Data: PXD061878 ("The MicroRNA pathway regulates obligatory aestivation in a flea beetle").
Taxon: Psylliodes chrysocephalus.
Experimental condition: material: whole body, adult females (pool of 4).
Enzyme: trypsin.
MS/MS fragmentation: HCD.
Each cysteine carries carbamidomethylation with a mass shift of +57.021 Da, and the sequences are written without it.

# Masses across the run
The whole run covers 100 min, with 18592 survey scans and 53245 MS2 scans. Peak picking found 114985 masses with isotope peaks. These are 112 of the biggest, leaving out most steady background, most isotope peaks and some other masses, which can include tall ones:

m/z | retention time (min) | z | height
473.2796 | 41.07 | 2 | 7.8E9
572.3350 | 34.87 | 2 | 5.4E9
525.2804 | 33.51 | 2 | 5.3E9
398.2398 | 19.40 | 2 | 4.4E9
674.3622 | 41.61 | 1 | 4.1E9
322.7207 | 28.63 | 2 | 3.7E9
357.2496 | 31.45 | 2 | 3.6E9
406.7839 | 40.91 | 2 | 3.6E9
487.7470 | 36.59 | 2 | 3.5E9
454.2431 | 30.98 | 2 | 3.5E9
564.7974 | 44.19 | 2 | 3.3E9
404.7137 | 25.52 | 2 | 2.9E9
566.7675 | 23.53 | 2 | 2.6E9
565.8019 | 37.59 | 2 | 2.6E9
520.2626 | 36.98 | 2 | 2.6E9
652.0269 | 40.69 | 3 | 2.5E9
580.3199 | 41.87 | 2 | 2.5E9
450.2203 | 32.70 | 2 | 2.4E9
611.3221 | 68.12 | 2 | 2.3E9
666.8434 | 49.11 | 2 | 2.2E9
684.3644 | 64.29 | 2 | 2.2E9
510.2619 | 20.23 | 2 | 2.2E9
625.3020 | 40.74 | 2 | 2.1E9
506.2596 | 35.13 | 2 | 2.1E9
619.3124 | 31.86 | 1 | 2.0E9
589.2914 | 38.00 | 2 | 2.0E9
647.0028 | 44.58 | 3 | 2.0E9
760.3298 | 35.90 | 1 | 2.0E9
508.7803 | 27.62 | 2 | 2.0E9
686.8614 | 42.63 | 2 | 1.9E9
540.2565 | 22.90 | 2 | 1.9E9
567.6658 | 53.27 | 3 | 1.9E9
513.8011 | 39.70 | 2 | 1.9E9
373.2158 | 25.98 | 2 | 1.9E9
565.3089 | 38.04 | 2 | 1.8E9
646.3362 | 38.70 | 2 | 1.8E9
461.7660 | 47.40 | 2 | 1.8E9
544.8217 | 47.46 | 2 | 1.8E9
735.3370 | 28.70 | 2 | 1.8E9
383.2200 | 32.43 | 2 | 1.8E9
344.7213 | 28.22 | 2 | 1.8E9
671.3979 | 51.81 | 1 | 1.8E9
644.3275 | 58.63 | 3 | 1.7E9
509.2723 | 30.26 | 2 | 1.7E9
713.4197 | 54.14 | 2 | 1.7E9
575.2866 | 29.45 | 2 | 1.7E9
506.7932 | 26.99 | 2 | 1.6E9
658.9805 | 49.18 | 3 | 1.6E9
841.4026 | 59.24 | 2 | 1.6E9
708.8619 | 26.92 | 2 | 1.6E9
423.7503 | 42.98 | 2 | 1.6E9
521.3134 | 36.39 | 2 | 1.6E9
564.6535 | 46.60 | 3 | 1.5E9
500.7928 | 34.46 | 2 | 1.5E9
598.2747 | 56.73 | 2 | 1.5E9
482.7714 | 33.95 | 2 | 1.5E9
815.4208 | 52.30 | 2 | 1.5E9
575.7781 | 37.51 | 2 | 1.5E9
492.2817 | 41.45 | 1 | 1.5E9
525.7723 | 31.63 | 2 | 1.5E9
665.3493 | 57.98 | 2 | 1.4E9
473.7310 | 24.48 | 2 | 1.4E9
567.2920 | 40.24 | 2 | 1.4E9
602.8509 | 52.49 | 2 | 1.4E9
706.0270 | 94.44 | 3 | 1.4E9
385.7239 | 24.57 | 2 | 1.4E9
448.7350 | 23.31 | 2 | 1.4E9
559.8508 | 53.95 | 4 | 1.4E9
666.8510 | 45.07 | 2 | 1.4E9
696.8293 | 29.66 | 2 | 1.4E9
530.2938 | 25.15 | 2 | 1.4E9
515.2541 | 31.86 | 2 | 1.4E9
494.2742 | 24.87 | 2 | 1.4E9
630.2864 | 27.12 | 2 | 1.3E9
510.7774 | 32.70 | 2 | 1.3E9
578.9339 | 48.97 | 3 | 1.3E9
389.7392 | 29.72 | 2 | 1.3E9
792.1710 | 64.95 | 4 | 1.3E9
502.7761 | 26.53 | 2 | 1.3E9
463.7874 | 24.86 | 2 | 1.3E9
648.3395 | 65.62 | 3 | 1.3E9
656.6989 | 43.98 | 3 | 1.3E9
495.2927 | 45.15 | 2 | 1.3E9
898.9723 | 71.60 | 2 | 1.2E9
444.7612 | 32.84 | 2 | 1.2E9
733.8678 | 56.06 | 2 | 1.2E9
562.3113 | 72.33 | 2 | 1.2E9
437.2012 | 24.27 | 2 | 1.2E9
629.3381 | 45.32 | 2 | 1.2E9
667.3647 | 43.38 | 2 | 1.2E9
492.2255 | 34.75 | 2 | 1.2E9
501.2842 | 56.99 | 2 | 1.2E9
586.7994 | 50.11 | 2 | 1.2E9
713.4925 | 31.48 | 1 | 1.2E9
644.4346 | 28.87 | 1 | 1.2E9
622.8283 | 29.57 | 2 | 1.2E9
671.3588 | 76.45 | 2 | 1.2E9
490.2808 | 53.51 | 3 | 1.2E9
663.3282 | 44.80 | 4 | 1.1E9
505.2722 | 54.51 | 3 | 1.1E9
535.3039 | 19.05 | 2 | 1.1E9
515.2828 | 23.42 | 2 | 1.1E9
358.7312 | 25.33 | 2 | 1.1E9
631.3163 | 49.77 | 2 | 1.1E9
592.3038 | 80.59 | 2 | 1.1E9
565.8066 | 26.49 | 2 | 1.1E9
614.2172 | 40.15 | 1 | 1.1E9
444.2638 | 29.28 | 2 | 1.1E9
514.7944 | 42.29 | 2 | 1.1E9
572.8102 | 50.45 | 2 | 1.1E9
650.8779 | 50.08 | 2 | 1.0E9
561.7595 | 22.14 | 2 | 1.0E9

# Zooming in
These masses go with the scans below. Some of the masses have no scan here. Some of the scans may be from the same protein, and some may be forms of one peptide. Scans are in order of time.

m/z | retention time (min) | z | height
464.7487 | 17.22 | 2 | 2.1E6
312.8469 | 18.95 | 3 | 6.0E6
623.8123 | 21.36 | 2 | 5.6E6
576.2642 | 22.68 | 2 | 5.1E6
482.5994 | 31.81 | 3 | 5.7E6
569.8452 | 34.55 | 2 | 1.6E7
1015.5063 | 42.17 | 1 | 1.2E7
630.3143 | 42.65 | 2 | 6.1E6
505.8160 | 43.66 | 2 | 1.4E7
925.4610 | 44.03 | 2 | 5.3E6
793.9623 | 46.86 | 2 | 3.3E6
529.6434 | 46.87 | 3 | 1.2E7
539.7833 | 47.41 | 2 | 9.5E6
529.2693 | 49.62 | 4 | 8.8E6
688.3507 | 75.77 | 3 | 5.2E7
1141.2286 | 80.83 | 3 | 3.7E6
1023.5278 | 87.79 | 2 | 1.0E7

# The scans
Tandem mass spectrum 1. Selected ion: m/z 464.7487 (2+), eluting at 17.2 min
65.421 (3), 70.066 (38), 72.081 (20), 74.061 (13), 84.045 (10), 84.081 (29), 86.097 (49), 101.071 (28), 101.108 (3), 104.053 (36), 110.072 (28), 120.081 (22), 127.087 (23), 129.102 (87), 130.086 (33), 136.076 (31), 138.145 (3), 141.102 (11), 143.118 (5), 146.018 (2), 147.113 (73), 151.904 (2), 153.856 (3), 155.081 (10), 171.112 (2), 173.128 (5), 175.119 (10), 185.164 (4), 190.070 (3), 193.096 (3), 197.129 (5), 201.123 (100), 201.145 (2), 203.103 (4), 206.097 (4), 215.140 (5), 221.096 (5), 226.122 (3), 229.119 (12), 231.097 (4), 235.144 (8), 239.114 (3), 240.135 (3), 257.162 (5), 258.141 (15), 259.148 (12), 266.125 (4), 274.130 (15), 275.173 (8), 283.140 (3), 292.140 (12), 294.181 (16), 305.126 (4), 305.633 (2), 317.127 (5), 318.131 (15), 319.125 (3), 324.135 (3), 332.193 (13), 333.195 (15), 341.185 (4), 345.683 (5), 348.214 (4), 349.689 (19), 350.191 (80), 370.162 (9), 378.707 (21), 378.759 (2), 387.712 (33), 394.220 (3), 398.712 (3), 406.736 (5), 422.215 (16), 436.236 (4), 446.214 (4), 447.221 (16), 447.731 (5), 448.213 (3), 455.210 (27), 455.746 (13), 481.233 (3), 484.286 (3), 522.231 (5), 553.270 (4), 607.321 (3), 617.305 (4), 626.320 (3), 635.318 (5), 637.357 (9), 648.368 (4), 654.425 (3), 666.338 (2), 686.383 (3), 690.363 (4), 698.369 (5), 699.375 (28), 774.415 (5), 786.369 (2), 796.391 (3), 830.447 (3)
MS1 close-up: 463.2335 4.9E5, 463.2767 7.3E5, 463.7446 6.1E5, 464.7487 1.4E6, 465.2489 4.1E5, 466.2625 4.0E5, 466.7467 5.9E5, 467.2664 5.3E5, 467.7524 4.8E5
Call: GPHTEIFK
P(correct): 0.98
Protein: MYND-type domain-containing protein (PSYICH_LOCUS9843, A0A9P0CW22)
Assigned peaks:
147.11	y1
294.18	y2
637.36	y5
774.42	y6
387.71	y6^2
436.24	y7^2
155.08	b2
292.14	b3
522.23	b5
635.32	b6
129.10	y1-H2O
130.09	y1-NH3
378.71	y6-H2O^2
274.13	b3-H2O
617.31	b6-H2O
127.09	a2
607.32	a6
455.75	prec-H2O^2
70.07	immonium P
74.06	immonium T
84.05	immonium E-H2O
84.08	immonium K-NH3
86.10	immonium L/I
101.11	immonium K
110.07	immonium H
120.08	immonium F

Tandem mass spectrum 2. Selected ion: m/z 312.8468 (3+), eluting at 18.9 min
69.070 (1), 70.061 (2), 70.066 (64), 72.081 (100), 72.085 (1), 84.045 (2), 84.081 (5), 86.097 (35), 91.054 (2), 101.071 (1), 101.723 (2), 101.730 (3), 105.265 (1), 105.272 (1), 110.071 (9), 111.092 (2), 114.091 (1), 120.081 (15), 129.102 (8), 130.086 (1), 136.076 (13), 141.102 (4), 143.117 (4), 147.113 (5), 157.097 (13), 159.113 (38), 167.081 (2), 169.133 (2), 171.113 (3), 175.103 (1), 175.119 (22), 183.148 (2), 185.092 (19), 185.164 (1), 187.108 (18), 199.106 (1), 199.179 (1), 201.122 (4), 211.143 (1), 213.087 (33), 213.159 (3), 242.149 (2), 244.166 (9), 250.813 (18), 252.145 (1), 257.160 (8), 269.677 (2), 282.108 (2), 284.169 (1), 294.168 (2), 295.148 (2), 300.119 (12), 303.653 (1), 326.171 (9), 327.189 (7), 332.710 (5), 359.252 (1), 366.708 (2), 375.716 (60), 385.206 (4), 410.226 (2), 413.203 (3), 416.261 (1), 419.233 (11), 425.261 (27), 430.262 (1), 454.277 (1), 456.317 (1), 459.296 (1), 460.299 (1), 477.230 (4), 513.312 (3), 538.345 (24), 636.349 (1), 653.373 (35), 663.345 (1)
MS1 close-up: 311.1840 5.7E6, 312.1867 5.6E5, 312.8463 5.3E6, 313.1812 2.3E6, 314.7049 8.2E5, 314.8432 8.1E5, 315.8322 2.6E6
Call: VSPDIIHR
P(correct): 0.99
Protein: MYND-type domain-containing protein (PSYICH_LOCUS9843, A0A9P0CW22)
Assigned peaks:
175.12	y1
425.26	y3
538.35	y4
269.68	y4^2
653.37	y5
327.19	y5^2
375.72	y6^2
250.81	y6^3
419.23	y7^2
187.11	b2
294.17	y2-H2O
295.15	y2-NH3
636.35	y5-NH3
366.71	y6-H2O^2
410.23	y7-H2O^2
159.11	a2
157.10	internal SP-CO
167.08	internal SP-H2O
185.09	internal SP
213.09	internal PD
282.11	internal SPD-H2O
300.12	internal SPD
326.17	internal PDI
413.20	internal SPDI
70.07	immonium P
72.08	immonium V
86.10	immonium L/I
110.07	immonium H

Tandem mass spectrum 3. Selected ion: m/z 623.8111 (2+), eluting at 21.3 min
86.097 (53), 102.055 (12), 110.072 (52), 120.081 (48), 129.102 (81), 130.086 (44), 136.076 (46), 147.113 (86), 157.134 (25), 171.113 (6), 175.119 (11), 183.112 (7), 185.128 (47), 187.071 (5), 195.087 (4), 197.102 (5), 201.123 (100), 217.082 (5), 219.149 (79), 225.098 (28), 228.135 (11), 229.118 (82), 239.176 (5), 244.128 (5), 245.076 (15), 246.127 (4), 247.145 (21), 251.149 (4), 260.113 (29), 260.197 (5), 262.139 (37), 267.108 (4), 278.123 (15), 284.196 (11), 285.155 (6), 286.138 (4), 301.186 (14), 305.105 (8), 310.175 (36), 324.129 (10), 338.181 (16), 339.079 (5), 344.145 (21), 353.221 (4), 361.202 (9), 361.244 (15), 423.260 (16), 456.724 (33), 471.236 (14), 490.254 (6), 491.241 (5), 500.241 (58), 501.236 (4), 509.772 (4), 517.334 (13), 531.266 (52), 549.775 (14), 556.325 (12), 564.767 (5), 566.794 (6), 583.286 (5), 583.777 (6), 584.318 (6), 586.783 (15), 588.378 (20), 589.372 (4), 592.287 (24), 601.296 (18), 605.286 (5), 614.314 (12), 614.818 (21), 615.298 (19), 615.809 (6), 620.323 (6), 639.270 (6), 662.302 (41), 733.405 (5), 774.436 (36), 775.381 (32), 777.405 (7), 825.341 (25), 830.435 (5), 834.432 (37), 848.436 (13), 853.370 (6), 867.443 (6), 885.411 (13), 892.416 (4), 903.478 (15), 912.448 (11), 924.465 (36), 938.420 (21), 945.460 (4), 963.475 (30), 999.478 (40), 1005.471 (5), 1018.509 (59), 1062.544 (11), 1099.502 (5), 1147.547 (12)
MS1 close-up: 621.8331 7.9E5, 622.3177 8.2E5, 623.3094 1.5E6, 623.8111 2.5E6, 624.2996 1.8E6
Call: FVSHLGDEVDK at M+1
P(correct): 0.99
Protein: MYND-type domain-containing protein (PSYICH_LOCUS9843, A0A9P0CW22)
Assigned peaks:
147.11	y1
262.14	y2
361.20	y3
490.25	y4
605.29	y5
662.30	y6
775.38	y7
912.45	y8
456.72	y8^2
999.48	y9
500.24	y9^2
549.78	y10^2
247.15	b2
471.24	b4
584.32	b5
885.41	b8
1099.50	b10
129.10	y1-H2O
130.09	y1-NH3
244.13	y2-H2O
491.24	y9-H2O^2
219.15	a2
556.33	a5
614.31	prec-H2O^2
286.14	internal LGD
338.18	internal SHL
344.15	internal DEV
86.10	immonium L/I
102.06	immonium E
110.07	immonium H
120.08	immonium F
614.82	prec-H2O^2 iso1

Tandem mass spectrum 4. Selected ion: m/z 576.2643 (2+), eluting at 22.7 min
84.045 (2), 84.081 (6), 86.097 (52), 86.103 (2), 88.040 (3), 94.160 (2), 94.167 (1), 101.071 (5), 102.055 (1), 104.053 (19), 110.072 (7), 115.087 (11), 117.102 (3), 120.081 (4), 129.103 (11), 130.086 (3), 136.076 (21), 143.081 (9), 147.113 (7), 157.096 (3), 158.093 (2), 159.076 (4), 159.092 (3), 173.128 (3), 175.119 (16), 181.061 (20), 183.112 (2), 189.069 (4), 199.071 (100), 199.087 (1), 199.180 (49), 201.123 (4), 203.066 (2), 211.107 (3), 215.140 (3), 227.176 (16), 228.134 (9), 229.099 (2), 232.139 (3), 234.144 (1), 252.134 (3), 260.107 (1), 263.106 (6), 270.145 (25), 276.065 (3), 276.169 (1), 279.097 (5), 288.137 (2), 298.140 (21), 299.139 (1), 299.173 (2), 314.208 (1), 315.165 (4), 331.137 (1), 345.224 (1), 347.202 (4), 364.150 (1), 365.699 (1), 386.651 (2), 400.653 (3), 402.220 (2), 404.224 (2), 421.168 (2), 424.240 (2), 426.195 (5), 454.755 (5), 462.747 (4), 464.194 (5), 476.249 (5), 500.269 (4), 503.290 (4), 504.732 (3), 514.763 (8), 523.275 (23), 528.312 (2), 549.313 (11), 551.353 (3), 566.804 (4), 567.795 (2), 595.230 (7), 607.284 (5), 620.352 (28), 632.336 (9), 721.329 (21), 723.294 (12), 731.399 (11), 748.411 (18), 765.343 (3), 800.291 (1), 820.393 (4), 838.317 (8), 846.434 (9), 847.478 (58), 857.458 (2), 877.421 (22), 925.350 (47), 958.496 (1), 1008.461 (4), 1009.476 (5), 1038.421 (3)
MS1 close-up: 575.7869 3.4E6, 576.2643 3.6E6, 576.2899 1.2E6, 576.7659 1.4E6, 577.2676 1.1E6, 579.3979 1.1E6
Call: LLSDQMCER
P(correct): 0.99
Protein: MYND-type domain-containing protein (PSYICH_LOCUS9843, A0A9P0CW22)
Assigned peaks:
175.12	y1
464.19	y3
595.23	y4
723.29	y5
838.32	y6
925.35	y7
1038.42	y8
227.18	b2
314.21	b3
158.09	y1-NH3
199.18	a2
84.05	immonium E-H2O
86.10	immonium L/I
88.04	immonium D
101.07	immonium Q
102.06	immonium E
104.05	immonium M

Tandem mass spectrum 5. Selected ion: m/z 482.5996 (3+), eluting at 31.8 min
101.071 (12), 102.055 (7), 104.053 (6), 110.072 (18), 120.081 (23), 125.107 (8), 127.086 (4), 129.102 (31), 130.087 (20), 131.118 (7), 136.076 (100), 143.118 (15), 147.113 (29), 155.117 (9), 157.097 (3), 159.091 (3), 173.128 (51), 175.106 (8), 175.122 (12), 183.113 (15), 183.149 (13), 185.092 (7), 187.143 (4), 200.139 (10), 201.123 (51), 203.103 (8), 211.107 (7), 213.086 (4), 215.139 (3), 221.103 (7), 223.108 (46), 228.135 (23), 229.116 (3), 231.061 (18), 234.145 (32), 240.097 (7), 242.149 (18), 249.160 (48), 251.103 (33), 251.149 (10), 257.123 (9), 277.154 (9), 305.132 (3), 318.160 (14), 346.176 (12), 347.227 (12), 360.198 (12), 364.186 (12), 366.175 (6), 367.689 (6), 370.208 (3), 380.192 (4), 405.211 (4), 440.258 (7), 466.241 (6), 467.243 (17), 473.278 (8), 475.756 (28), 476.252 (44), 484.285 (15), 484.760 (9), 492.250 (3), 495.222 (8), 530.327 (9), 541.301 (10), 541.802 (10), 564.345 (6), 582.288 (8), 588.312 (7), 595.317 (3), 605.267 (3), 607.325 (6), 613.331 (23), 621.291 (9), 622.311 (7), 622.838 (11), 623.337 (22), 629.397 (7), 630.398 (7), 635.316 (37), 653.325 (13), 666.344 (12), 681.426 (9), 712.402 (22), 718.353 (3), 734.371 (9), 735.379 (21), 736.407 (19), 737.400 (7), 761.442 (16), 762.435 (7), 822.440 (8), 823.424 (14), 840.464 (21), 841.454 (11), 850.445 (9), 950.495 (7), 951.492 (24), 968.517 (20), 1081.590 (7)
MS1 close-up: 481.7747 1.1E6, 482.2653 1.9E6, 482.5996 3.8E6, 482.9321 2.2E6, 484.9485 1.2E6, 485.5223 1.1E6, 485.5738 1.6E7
Call: LSYIQQVEHISK at M+1
P(correct): 0.99
Protein: UDP-glucuronosyltransferase (PSYICH_LOCUS7315, A0A9P0CNW4)
Assigned peaks:
147.11	y1
234.15	y2
347.23	y3
484.29	y4
613.33	y5
712.40	y6
840.46	y7
968.52	y8
484.76	y8^2
1081.59	y9
541.30	y9^2
622.84	y10^2
666.34	y11^2
201.12	b2
364.19	b3
129.10	y1-H2O
130.09	y1-NH3
595.32	y5-H2O
822.44	y7-H2O
823.42	y7-NH3
950.50	y8-H2O
951.49	y8-NH3
475.76	y8-H2O^2
183.11	b2-H2O
346.18	b3-H2O
588.31	b5-NH3
173.13	a2
476.25	prec-H2O^3
200.14	internal QV-CO
211.11	internal VE-H2O
223.11	internal SY-CO
228.14	internal QV
229.12	internal VE
242.15	internal IQ
249.16	internal YI-CO
251.10	internal SY
251.15	internal HI
257.12	internal QQ
277.15	internal YI
366.18	internal VEH
370.21	internal IQQ
380.19	internal EHI
405.21	internal YIQ
101.07	immonium Q
102.06	immonium E
110.07	immonium H
136.08	immonium Y
541.80	y9^2 iso1
623.34	y10^2 iso1

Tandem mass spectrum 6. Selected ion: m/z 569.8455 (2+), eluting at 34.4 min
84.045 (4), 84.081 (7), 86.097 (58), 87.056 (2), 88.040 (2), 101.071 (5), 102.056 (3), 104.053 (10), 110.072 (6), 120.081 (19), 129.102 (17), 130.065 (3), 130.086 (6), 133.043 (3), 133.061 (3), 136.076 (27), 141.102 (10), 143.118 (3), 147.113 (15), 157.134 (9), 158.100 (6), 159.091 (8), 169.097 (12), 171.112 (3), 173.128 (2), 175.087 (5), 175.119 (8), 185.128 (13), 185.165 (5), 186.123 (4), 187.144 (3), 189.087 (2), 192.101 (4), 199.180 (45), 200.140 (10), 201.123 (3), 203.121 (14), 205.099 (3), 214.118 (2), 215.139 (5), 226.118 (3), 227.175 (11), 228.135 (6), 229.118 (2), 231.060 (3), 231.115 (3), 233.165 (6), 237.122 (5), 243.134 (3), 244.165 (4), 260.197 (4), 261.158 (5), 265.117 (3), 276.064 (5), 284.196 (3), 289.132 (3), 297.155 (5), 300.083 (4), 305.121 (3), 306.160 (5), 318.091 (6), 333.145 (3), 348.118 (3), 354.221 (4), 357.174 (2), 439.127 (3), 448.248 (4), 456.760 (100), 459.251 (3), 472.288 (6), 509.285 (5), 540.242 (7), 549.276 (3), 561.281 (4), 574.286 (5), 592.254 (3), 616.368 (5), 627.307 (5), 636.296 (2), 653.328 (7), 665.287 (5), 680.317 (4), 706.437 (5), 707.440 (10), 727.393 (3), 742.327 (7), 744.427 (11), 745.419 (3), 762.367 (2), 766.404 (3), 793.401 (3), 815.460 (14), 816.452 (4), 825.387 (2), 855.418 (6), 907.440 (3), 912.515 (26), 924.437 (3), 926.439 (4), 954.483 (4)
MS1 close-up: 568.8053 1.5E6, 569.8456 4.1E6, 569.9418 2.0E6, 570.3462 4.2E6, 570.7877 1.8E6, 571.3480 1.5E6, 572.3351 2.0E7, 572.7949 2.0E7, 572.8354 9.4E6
Call: LIPAQNEILK
P(correct): 0.98
Protein: UDP-glucuronosyltransferase (PSYICH_LOCUS7315, A0A9P0CNW4)
Assigned peaks:
147.11	y1
260.20	y2
616.37	y5
744.43	y6
815.46	y7
912.52	y8
456.76	y8^2
227.18	b2
766.40	b7
129.10	y1-H2O
130.09	y1-NH3
727.39	y6-NH3
448.25	y8-NH3^2
199.18	a2
141.10	internal PA-CO
169.10	internal PA
215.14	internal EI-CO
243.13	internal EI
297.16	internal PAQ
357.17	internal NEI
540.24	internal PAQNE
653.33	internal PAQNEI
84.05	immonium E-H2O
84.08	immonium K-NH3
86.10	immonium L/I
87.06	immonium N
101.07	immonium Q
102.06	immonium E
Probably co-isolated: ALVIDYTTSR, charge 2, m/z 569.81; its peaks: y1 175.12, b2 185.13, b3 284.20, y5 627.31, y7 855.42, y8 954.48

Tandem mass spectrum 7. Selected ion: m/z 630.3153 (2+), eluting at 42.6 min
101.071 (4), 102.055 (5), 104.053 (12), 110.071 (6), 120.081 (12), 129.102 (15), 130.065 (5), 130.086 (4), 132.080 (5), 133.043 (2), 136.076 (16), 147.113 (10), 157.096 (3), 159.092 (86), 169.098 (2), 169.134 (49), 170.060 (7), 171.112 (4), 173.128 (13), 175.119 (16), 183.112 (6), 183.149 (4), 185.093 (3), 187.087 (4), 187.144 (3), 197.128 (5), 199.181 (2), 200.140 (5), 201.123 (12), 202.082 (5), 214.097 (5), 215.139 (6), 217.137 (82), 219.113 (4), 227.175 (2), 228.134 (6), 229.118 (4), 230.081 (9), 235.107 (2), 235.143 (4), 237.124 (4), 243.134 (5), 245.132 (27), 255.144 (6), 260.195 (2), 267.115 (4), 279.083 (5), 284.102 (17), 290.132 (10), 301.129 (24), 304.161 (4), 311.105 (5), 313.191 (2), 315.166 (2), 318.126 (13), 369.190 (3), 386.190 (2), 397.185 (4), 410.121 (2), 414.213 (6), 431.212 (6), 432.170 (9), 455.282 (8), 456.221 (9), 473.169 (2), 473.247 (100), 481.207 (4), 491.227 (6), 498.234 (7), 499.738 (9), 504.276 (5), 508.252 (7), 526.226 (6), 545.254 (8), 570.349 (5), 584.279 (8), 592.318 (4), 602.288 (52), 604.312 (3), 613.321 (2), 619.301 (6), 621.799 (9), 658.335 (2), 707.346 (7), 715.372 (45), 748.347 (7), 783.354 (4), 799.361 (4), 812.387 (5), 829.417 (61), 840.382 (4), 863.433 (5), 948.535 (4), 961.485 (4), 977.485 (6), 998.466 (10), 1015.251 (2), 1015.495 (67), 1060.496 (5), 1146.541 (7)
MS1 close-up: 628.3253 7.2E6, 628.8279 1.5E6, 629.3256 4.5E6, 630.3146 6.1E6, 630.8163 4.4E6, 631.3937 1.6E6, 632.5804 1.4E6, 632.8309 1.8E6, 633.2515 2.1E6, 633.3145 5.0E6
Call: IMWNLEPNSR
P(correct): 0.99
Protein: GOLD domain-containing protein (PSYICH_LOCUS3261, A0A9P0CIH2)
Assigned peaks:
175.12	y1
473.25	y4
602.29	y5
715.37	y6
829.42	y7
1015.50	y8
508.25	y8^2
1146.54	y9
245.13	b2
431.21	b3
545.25	b4
658.34	b5
456.22	y4-NH3
584.28	y5-H2O
812.39	y7-NH3
499.74	y8-NH3^2
217.14	a2
621.80	prec-NH3^2
200.14	internal NL-CO
202.08	internal NS
215.14	internal LE-CO
228.13	internal NL
243.13	internal LE
290.13	internal MW-CO
301.13	internal WN
318.13	internal MW
414.21	internal WNL
432.17	internal MWN
102.06	immonium E
104.05	immonium M
159.09	immonium W

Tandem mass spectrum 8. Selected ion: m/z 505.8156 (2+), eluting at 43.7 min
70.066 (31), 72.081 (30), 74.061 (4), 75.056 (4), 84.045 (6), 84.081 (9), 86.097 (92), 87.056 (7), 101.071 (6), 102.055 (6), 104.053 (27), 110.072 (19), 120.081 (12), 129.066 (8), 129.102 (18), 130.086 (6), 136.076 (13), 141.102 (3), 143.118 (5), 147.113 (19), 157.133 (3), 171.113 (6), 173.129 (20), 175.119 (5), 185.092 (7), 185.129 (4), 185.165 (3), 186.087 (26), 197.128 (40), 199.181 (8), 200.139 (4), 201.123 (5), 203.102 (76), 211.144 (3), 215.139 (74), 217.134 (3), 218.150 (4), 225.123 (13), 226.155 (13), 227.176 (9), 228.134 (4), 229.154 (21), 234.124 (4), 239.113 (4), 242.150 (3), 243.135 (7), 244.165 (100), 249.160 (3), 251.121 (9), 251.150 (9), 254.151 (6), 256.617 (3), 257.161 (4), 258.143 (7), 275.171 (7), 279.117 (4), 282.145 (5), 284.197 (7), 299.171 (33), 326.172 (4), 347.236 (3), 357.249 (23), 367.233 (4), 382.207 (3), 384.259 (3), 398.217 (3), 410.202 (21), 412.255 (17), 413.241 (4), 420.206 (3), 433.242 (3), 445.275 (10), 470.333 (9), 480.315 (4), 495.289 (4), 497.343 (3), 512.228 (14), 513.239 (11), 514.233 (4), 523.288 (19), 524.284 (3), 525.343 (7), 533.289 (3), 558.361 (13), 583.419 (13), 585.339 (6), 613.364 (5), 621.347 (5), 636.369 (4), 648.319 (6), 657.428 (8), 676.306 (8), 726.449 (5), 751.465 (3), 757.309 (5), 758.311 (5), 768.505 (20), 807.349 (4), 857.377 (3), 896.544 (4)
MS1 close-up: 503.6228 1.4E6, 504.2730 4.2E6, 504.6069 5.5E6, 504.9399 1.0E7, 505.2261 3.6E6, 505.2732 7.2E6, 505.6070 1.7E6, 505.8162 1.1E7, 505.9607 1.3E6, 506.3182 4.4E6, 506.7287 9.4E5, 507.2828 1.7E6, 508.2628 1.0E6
Call: EIGQLIIPK
P(correct): 0.95
Protein: MYND-type domain-containing protein (PSYICH_LOCUS9843, A0A9P0CW22)
Assigned peaks:
147.11	y1
244.17	y2
357.25	y3
470.33	y4
583.42	y5
768.51	y7
243.14	b2
129.10	y1-H2O
130.09	y1-NH3
226.16	y2-H2O
751.47	y7-NH3
225.12	b2-H2O
282.15	b3-H2O
410.20	b4-H2O
523.29	b5-H2O
636.37	b6-H2O
102.06	a1
215.14	a2
299.17	internal IGQ
412.26	internal IGQL
70.07	immonium P
84.05	immonium E-H2O
84.08	immonium K-NH3
86.10	immonium L/I
101.07	immonium Q
Probably co-isolated: HTLCMNVVLGIQK, charge 3, m/z 504.94; its peaks: b2 239.11, y2 275.17, y4 445.28, b4 512.23, y5 558.36, y6 657.43, b6 757.31

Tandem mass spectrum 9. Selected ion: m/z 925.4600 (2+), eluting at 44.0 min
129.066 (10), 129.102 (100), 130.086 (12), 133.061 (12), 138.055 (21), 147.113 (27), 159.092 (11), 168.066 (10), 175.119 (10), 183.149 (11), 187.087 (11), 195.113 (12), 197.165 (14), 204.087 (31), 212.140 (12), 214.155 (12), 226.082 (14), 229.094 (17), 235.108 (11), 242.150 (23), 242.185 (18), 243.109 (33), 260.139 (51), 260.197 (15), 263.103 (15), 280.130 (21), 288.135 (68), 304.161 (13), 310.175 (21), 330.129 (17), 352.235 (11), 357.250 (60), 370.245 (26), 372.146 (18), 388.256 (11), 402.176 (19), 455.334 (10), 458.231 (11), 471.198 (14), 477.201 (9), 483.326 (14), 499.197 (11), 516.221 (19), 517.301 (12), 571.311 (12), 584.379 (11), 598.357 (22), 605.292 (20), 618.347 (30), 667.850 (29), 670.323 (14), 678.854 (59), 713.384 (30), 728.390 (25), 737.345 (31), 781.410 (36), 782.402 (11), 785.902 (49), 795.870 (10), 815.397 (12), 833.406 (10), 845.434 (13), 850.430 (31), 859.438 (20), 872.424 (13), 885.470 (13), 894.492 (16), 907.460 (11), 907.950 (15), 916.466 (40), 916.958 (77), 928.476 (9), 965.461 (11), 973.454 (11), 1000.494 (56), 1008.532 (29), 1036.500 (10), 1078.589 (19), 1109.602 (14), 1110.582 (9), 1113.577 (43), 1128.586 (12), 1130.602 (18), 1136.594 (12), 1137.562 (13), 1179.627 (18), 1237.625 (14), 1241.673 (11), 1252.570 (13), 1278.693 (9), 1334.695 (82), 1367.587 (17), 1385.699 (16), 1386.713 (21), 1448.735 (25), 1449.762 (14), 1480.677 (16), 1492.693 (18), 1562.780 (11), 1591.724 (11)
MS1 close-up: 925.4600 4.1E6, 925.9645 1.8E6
Call: TWNNPTQNLYTEQLK
P(correct): 0.99
Protein: MYND-type domain-containing protein (PSYICH_LOCUS9843, A0A9P0CW22)
Assigned peaks:
147.11	y1
260.20	y2
388.26	y3
517.30	y4
618.35	y5
781.41	y6
894.49	y7
1008.53	y8
1136.59	y9
1334.70	y11
667.85	y11^2
1448.74	y12
1562.78	y13
288.14	b2
402.18	b3
516.22	b4
129.10	y1-H2O
130.09	y1-NH3
242.19	y2-H2O
370.25	y3-H2O
499.20	b4-NH3
260.14	a2
159.09	immonium W

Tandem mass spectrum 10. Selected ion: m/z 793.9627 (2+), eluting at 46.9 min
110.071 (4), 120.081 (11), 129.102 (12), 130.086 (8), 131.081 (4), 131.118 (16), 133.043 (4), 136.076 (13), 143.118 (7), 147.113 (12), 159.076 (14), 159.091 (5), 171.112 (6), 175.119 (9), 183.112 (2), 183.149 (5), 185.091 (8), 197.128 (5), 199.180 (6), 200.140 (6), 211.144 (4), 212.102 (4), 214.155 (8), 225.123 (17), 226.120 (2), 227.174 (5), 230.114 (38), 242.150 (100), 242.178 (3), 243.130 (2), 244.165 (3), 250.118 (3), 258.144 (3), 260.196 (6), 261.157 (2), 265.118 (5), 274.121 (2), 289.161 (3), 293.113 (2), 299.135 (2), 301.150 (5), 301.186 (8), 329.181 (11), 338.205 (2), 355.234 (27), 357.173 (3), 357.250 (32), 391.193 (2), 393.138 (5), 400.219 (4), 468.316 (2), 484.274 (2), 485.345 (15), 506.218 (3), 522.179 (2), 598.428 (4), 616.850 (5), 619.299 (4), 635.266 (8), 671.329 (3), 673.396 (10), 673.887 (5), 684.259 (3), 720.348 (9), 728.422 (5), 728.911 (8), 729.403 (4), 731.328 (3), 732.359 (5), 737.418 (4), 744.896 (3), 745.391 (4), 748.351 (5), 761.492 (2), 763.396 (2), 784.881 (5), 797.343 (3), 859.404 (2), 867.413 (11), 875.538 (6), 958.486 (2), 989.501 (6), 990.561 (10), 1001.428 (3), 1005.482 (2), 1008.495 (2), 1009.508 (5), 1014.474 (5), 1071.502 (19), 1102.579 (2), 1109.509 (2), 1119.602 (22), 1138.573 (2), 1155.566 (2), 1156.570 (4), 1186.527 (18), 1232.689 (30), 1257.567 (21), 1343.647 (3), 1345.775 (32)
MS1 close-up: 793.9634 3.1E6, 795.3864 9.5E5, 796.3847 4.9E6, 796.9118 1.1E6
Call: IQILEDNYLKPLK
P(correct): 0.99
Protein: MYND-type domain-containing protein (PSYICH_LOCUS9843, A0A9P0CW22)
Assigned peaks:
147.11	y1
260.20	y2
357.25	y3
485.35	y4
598.43	y5
761.49	y6
875.54	y7
990.56	y8
1119.60	y9
1232.69	y10
616.85	y10^2
1345.78	y11
673.40	y11^2
737.42	y12^2
242.15	b2
355.23	b3
468.32	b4
989.50	b8
1102.58	b9
129.10	y1-H2O
130.09	y1-NH3
728.91	y12-NH3^2
225.12	b2-NH3
338.21	b3-NH3
214.16	a2
183.15	internal PL-CO
199.18	internal IL-CO
211.14	internal PL
227.17	internal IL
393.14	internal DNY
484.27	internal QILE
136.08	immonium Y

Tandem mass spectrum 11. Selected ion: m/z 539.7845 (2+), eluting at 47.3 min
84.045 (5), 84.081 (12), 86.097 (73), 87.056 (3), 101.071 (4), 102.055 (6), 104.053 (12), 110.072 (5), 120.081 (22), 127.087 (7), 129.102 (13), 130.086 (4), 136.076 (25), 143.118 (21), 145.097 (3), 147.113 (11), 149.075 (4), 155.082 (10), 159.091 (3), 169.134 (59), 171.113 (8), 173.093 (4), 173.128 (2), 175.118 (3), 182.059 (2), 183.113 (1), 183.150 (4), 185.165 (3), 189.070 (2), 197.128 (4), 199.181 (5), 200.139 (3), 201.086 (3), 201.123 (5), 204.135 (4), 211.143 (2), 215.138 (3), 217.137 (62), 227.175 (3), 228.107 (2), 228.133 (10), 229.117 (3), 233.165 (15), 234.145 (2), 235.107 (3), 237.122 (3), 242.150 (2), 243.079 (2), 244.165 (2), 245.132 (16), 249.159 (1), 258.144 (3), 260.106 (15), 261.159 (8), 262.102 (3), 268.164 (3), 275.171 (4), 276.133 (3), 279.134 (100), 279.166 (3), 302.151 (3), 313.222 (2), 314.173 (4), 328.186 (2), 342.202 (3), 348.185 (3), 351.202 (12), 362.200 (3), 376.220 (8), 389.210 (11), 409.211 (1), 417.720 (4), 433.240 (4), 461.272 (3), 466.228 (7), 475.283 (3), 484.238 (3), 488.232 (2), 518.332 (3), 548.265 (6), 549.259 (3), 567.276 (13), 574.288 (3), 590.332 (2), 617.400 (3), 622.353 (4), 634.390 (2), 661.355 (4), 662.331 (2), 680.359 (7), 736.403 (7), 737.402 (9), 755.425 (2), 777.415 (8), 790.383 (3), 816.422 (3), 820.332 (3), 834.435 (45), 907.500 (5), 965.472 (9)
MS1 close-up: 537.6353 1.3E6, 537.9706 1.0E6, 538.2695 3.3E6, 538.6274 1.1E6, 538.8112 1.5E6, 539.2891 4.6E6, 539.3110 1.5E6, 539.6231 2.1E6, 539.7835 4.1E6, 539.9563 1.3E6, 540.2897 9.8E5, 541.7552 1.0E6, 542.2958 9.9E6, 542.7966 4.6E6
Call: LMGPLTDFGK
P(correct): 0.99
Protein: UDP-glucuronosyltransferase (PSYICH_LOCUS7315, A0A9P0CNW4)
Assigned peaks:
147.11	y1
204.14	y2
351.20	y3
466.23	y4
567.28	y5
680.36	y6
777.42	y7
389.21	y7^2
834.44	y8
417.72	y8^2
965.47	y9
245.13	b2
302.15	b3
129.10	y1-H2O
130.09	y1-NH3
549.26	y5-H2O
816.42	y8-H2O
409.21	y8-NH3^2
217.14	a2
268.16	internal GPL
574.29	internal PLTDF
84.08	immonium K-NH3
86.10	immonium L/I
104.05	immonium M
120.08	immonium F

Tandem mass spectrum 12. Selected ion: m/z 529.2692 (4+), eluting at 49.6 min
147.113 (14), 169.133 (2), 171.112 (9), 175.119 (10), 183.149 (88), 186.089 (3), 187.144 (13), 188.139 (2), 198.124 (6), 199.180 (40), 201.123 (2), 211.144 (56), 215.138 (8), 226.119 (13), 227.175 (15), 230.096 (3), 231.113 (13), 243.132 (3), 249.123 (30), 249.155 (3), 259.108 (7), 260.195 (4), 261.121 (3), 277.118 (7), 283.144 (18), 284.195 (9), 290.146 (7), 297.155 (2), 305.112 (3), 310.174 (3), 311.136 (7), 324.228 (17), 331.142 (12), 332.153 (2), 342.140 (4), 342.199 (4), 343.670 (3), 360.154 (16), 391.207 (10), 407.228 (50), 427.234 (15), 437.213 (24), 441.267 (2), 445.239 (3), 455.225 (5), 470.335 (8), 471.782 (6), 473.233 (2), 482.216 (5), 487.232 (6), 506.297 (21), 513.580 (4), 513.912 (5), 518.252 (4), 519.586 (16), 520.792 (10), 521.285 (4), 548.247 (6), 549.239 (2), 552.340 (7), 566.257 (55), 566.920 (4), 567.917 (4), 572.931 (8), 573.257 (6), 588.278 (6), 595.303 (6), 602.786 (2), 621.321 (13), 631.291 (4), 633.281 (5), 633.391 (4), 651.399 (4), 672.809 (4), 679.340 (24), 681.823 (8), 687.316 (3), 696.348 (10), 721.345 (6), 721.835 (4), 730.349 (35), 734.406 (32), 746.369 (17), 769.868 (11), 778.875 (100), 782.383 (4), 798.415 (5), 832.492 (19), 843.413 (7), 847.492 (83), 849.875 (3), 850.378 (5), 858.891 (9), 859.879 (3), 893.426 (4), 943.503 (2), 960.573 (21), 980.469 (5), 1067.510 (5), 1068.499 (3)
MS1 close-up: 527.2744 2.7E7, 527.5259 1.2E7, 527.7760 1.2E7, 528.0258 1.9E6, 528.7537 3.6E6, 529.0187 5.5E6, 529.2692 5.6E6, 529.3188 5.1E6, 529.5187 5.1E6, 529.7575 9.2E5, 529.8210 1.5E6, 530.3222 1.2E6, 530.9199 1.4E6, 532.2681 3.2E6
Call: ILGLCPPTGHSHFTLCFR at M+1
P(correct): 0.99
Protein: UDP-glucuronosyltransferase (PSYICH_LOCUS7315, A0A9P0CNW4)
Assigned peaks:
175.12	y1
482.22	y3
595.30	y4
696.35	y5
843.41	y6
980.47	y7
1067.51	y8
602.79	y9^2
631.29	y10^2
681.82	y11^2
730.35	y12^2
487.23	y12^3
778.88	y13^2
519.59	y13^3
858.89	y14^2
572.93	y14^3
227.18	b2
284.20	b3
473.23	b13^3
672.81	y11-H2O^2
721.35	y12-H2O^2
721.84	y12-NH3^2
769.87	y13-H2O^2
849.88	y14-H2O^2
850.38	y14-NH3^2
199.18	a2
331.14	internal GLC

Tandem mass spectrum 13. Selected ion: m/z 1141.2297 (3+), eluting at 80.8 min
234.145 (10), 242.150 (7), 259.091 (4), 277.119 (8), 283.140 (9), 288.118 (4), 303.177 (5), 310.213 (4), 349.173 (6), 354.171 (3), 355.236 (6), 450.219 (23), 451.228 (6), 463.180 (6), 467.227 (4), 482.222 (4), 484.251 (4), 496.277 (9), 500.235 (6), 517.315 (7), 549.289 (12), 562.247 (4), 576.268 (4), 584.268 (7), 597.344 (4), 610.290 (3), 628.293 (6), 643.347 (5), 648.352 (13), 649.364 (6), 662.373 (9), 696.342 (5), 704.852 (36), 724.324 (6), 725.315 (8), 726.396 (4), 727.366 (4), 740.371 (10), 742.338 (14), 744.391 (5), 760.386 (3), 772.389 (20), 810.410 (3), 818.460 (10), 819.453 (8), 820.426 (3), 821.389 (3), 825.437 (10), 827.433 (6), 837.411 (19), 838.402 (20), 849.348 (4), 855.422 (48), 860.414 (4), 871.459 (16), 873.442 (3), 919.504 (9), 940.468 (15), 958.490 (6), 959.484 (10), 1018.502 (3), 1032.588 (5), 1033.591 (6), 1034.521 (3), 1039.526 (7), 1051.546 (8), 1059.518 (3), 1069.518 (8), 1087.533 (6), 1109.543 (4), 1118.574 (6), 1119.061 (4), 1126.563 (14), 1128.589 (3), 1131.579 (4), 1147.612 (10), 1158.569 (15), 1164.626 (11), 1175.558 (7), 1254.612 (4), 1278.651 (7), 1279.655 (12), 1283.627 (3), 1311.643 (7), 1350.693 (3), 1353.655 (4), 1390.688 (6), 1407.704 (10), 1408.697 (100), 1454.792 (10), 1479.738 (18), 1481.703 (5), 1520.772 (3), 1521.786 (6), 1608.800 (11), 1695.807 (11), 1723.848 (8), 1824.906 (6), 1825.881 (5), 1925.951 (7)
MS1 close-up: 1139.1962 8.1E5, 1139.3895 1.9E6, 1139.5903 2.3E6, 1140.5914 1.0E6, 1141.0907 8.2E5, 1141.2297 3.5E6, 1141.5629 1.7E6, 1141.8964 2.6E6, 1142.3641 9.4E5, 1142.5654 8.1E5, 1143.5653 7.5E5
Call: EELQQNIPVIGEFEVSEAPGQSVDYLVTDSK at M+1
P(correct): 0.99
Protein: GOLD domain-containing protein (PSYICH_LOCUS3261, A0A9P0CIH2)
Assigned peaks:
234.15	y2
349.17	y3
450.22	y4
549.29	y5
662.37	y6
825.44	y7
940.47	y8
1039.53	y9
1126.56	y10
1254.61	y11
1311.64	y12
1408.70	y13
704.85	y13^2
1479.74	y14
740.37	y14^2
1695.81	y16
1283.63	y24^2
259.09	b2
500.24	b4
628.29	b5
742.34	b6
855.42	b7
1051.55	b9
1164.63	b10
1350.69	b12
1109.54	y10-NH3
1390.69	y13-H2O
696.34	y13-NH3^2
482.22	b4-H2O
724.32	b6-H2O
725.32	b6-NH3
837.41	b7-H2O
838.40	b7-NH3
1034.52	b9-NH3
242.15	internal LQ
277.12	internal EF
283.14	internal PGQ
288.12	internal SEA
310.21	internal IPV
463.18	internal GEFE
484.25	internal LQQN
496.28	internal PVIGE
584.27	internal PGQSVD
643.35	internal PVIGEF

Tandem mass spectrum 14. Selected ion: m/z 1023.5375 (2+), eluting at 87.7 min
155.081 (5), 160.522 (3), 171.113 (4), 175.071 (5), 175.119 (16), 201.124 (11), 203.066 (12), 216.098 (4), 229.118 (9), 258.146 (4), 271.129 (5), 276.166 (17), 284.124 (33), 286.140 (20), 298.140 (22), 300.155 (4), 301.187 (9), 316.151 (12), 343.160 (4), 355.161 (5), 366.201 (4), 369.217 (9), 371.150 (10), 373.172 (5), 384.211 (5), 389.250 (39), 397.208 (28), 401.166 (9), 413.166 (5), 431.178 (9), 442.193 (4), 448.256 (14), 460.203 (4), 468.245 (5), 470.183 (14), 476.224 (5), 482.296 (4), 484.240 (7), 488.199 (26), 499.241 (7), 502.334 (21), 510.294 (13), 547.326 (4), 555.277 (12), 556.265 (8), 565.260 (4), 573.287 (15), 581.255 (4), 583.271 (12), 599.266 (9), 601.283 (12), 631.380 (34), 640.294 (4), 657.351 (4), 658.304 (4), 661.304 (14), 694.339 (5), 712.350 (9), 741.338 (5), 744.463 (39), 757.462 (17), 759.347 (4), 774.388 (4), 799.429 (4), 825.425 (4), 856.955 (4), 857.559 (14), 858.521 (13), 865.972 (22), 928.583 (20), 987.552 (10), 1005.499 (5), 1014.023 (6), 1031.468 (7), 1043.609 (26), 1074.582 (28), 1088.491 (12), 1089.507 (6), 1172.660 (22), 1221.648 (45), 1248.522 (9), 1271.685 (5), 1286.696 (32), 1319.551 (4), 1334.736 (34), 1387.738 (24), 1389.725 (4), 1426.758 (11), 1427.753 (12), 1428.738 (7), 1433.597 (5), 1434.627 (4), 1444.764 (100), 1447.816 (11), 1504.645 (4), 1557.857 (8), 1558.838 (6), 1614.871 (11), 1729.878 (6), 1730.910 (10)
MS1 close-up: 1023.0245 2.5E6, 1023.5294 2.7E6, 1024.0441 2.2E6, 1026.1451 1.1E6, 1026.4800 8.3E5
Call: DLSPGEIIFSETPLVFGPK
P(correct): 0.90
Protein: MYND-type domain-containing protein (PSYICH_LOCUS9843, A0A9P0CW22)
Assigned peaks:
301.19	y3
448.26	y4
547.33	y5
757.46	y7
987.55	y9
1074.58	y10
1221.65	y11
1334.74	y12
1447.82	y13
865.97	y16^2
229.12	b2
316.15	b3
599.27	b6
712.35	b7
1558.84	y14-H2O
298.14	b3-H2O
581.26	b6-H2O
694.34	b7-H2O
201.12	a2
284.12	internal PGE
300.16	internal GEI
397.21	internal PGEI
510.29	internal PGEII

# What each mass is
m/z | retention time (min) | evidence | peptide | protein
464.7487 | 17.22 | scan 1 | GPHTEIFK | MYND-type domain-containing protein (A0A9P0CW22)
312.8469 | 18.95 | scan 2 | VSPDIIHR | MYND-type domain-containing protein (A0A9P0CW22)
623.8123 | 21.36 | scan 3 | FVSHLGDEVDK at M+1 | MYND-type domain-containing protein (A0A9P0CW22)
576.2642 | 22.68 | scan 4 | LLSDQMCER | MYND-type domain-containing protein (A0A9P0CW22)
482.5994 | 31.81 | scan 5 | LSYIQQVEHISK at M+1 | UDP-glucuronosyltransferase (A0A9P0CNW4)
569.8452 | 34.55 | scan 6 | LIPAQNEILK | UDP-glucuronosyltransferase (A0A9P0CNW4)
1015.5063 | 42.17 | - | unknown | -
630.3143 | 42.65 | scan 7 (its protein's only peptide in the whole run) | IMWNLEPNSR | GOLD domain-containing protein (A0A9P0CIH2) (rests on one peptide)
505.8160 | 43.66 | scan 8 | EIGQLIIPK | MYND-type domain-containing protein (A0A9P0CW22)
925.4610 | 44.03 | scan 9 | TWNNPTQNLYTEQLK | MYND-type domain-containing protein (A0A9P0CW22)
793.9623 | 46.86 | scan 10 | IQILEDNYLKPLK | MYND-type domain-containing protein (A0A9P0CW22)
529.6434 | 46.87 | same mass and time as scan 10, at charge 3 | IQILEDNYLKPLK | MYND-type domain-containing protein (A0A9P0CW22)
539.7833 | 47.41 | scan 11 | LMGPLTDFGK | UDP-glucuronosyltransferase (A0A9P0CNW4)
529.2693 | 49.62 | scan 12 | ILGLCPPTGHSHFTLCFR at M+1 | UDP-glucuronosyltransferase (A0A9P0CNW4)
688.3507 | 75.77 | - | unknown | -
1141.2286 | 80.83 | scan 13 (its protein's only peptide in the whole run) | EELQQNIPVIGEFEVSEAPGQSVDYLVTDSK at M+1 | GOLD domain-containing protein (A0A9P0CIH2) (rests on one peptide)
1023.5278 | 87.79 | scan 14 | DLSPGEIIFSETPLVFGPK | MYND-type domain-containing protein (A0A9P0CW22)

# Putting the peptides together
- Scans 1, 2, 3, 4, 8, 9, 10 and 14: 8 peptides of MYND-type domain-containing protein (PSYICH_LOCUS9843, A0A9P0CW22). These scans cover residues 68-86, 103-111, 190-197, 203-215, 220-236, 386-396 and 495-509 of its 555 residues.
- Scans 5, 6, 11 and 12: 4 peptides of UDP-glucuronosyltransferase (PSYICH_LOCUS7315, A0A9P0CNW4). These scans cover residues 22-39, 81-102 and 210-219 of its 511 residues.
- Scans 7 and 13: 2 peptides of GOLD domain-containing protein (PSYICH_LOCUS3261, A0A9P0CIH2). These scans cover residues 20-29 and 34-64 of its 205 residues.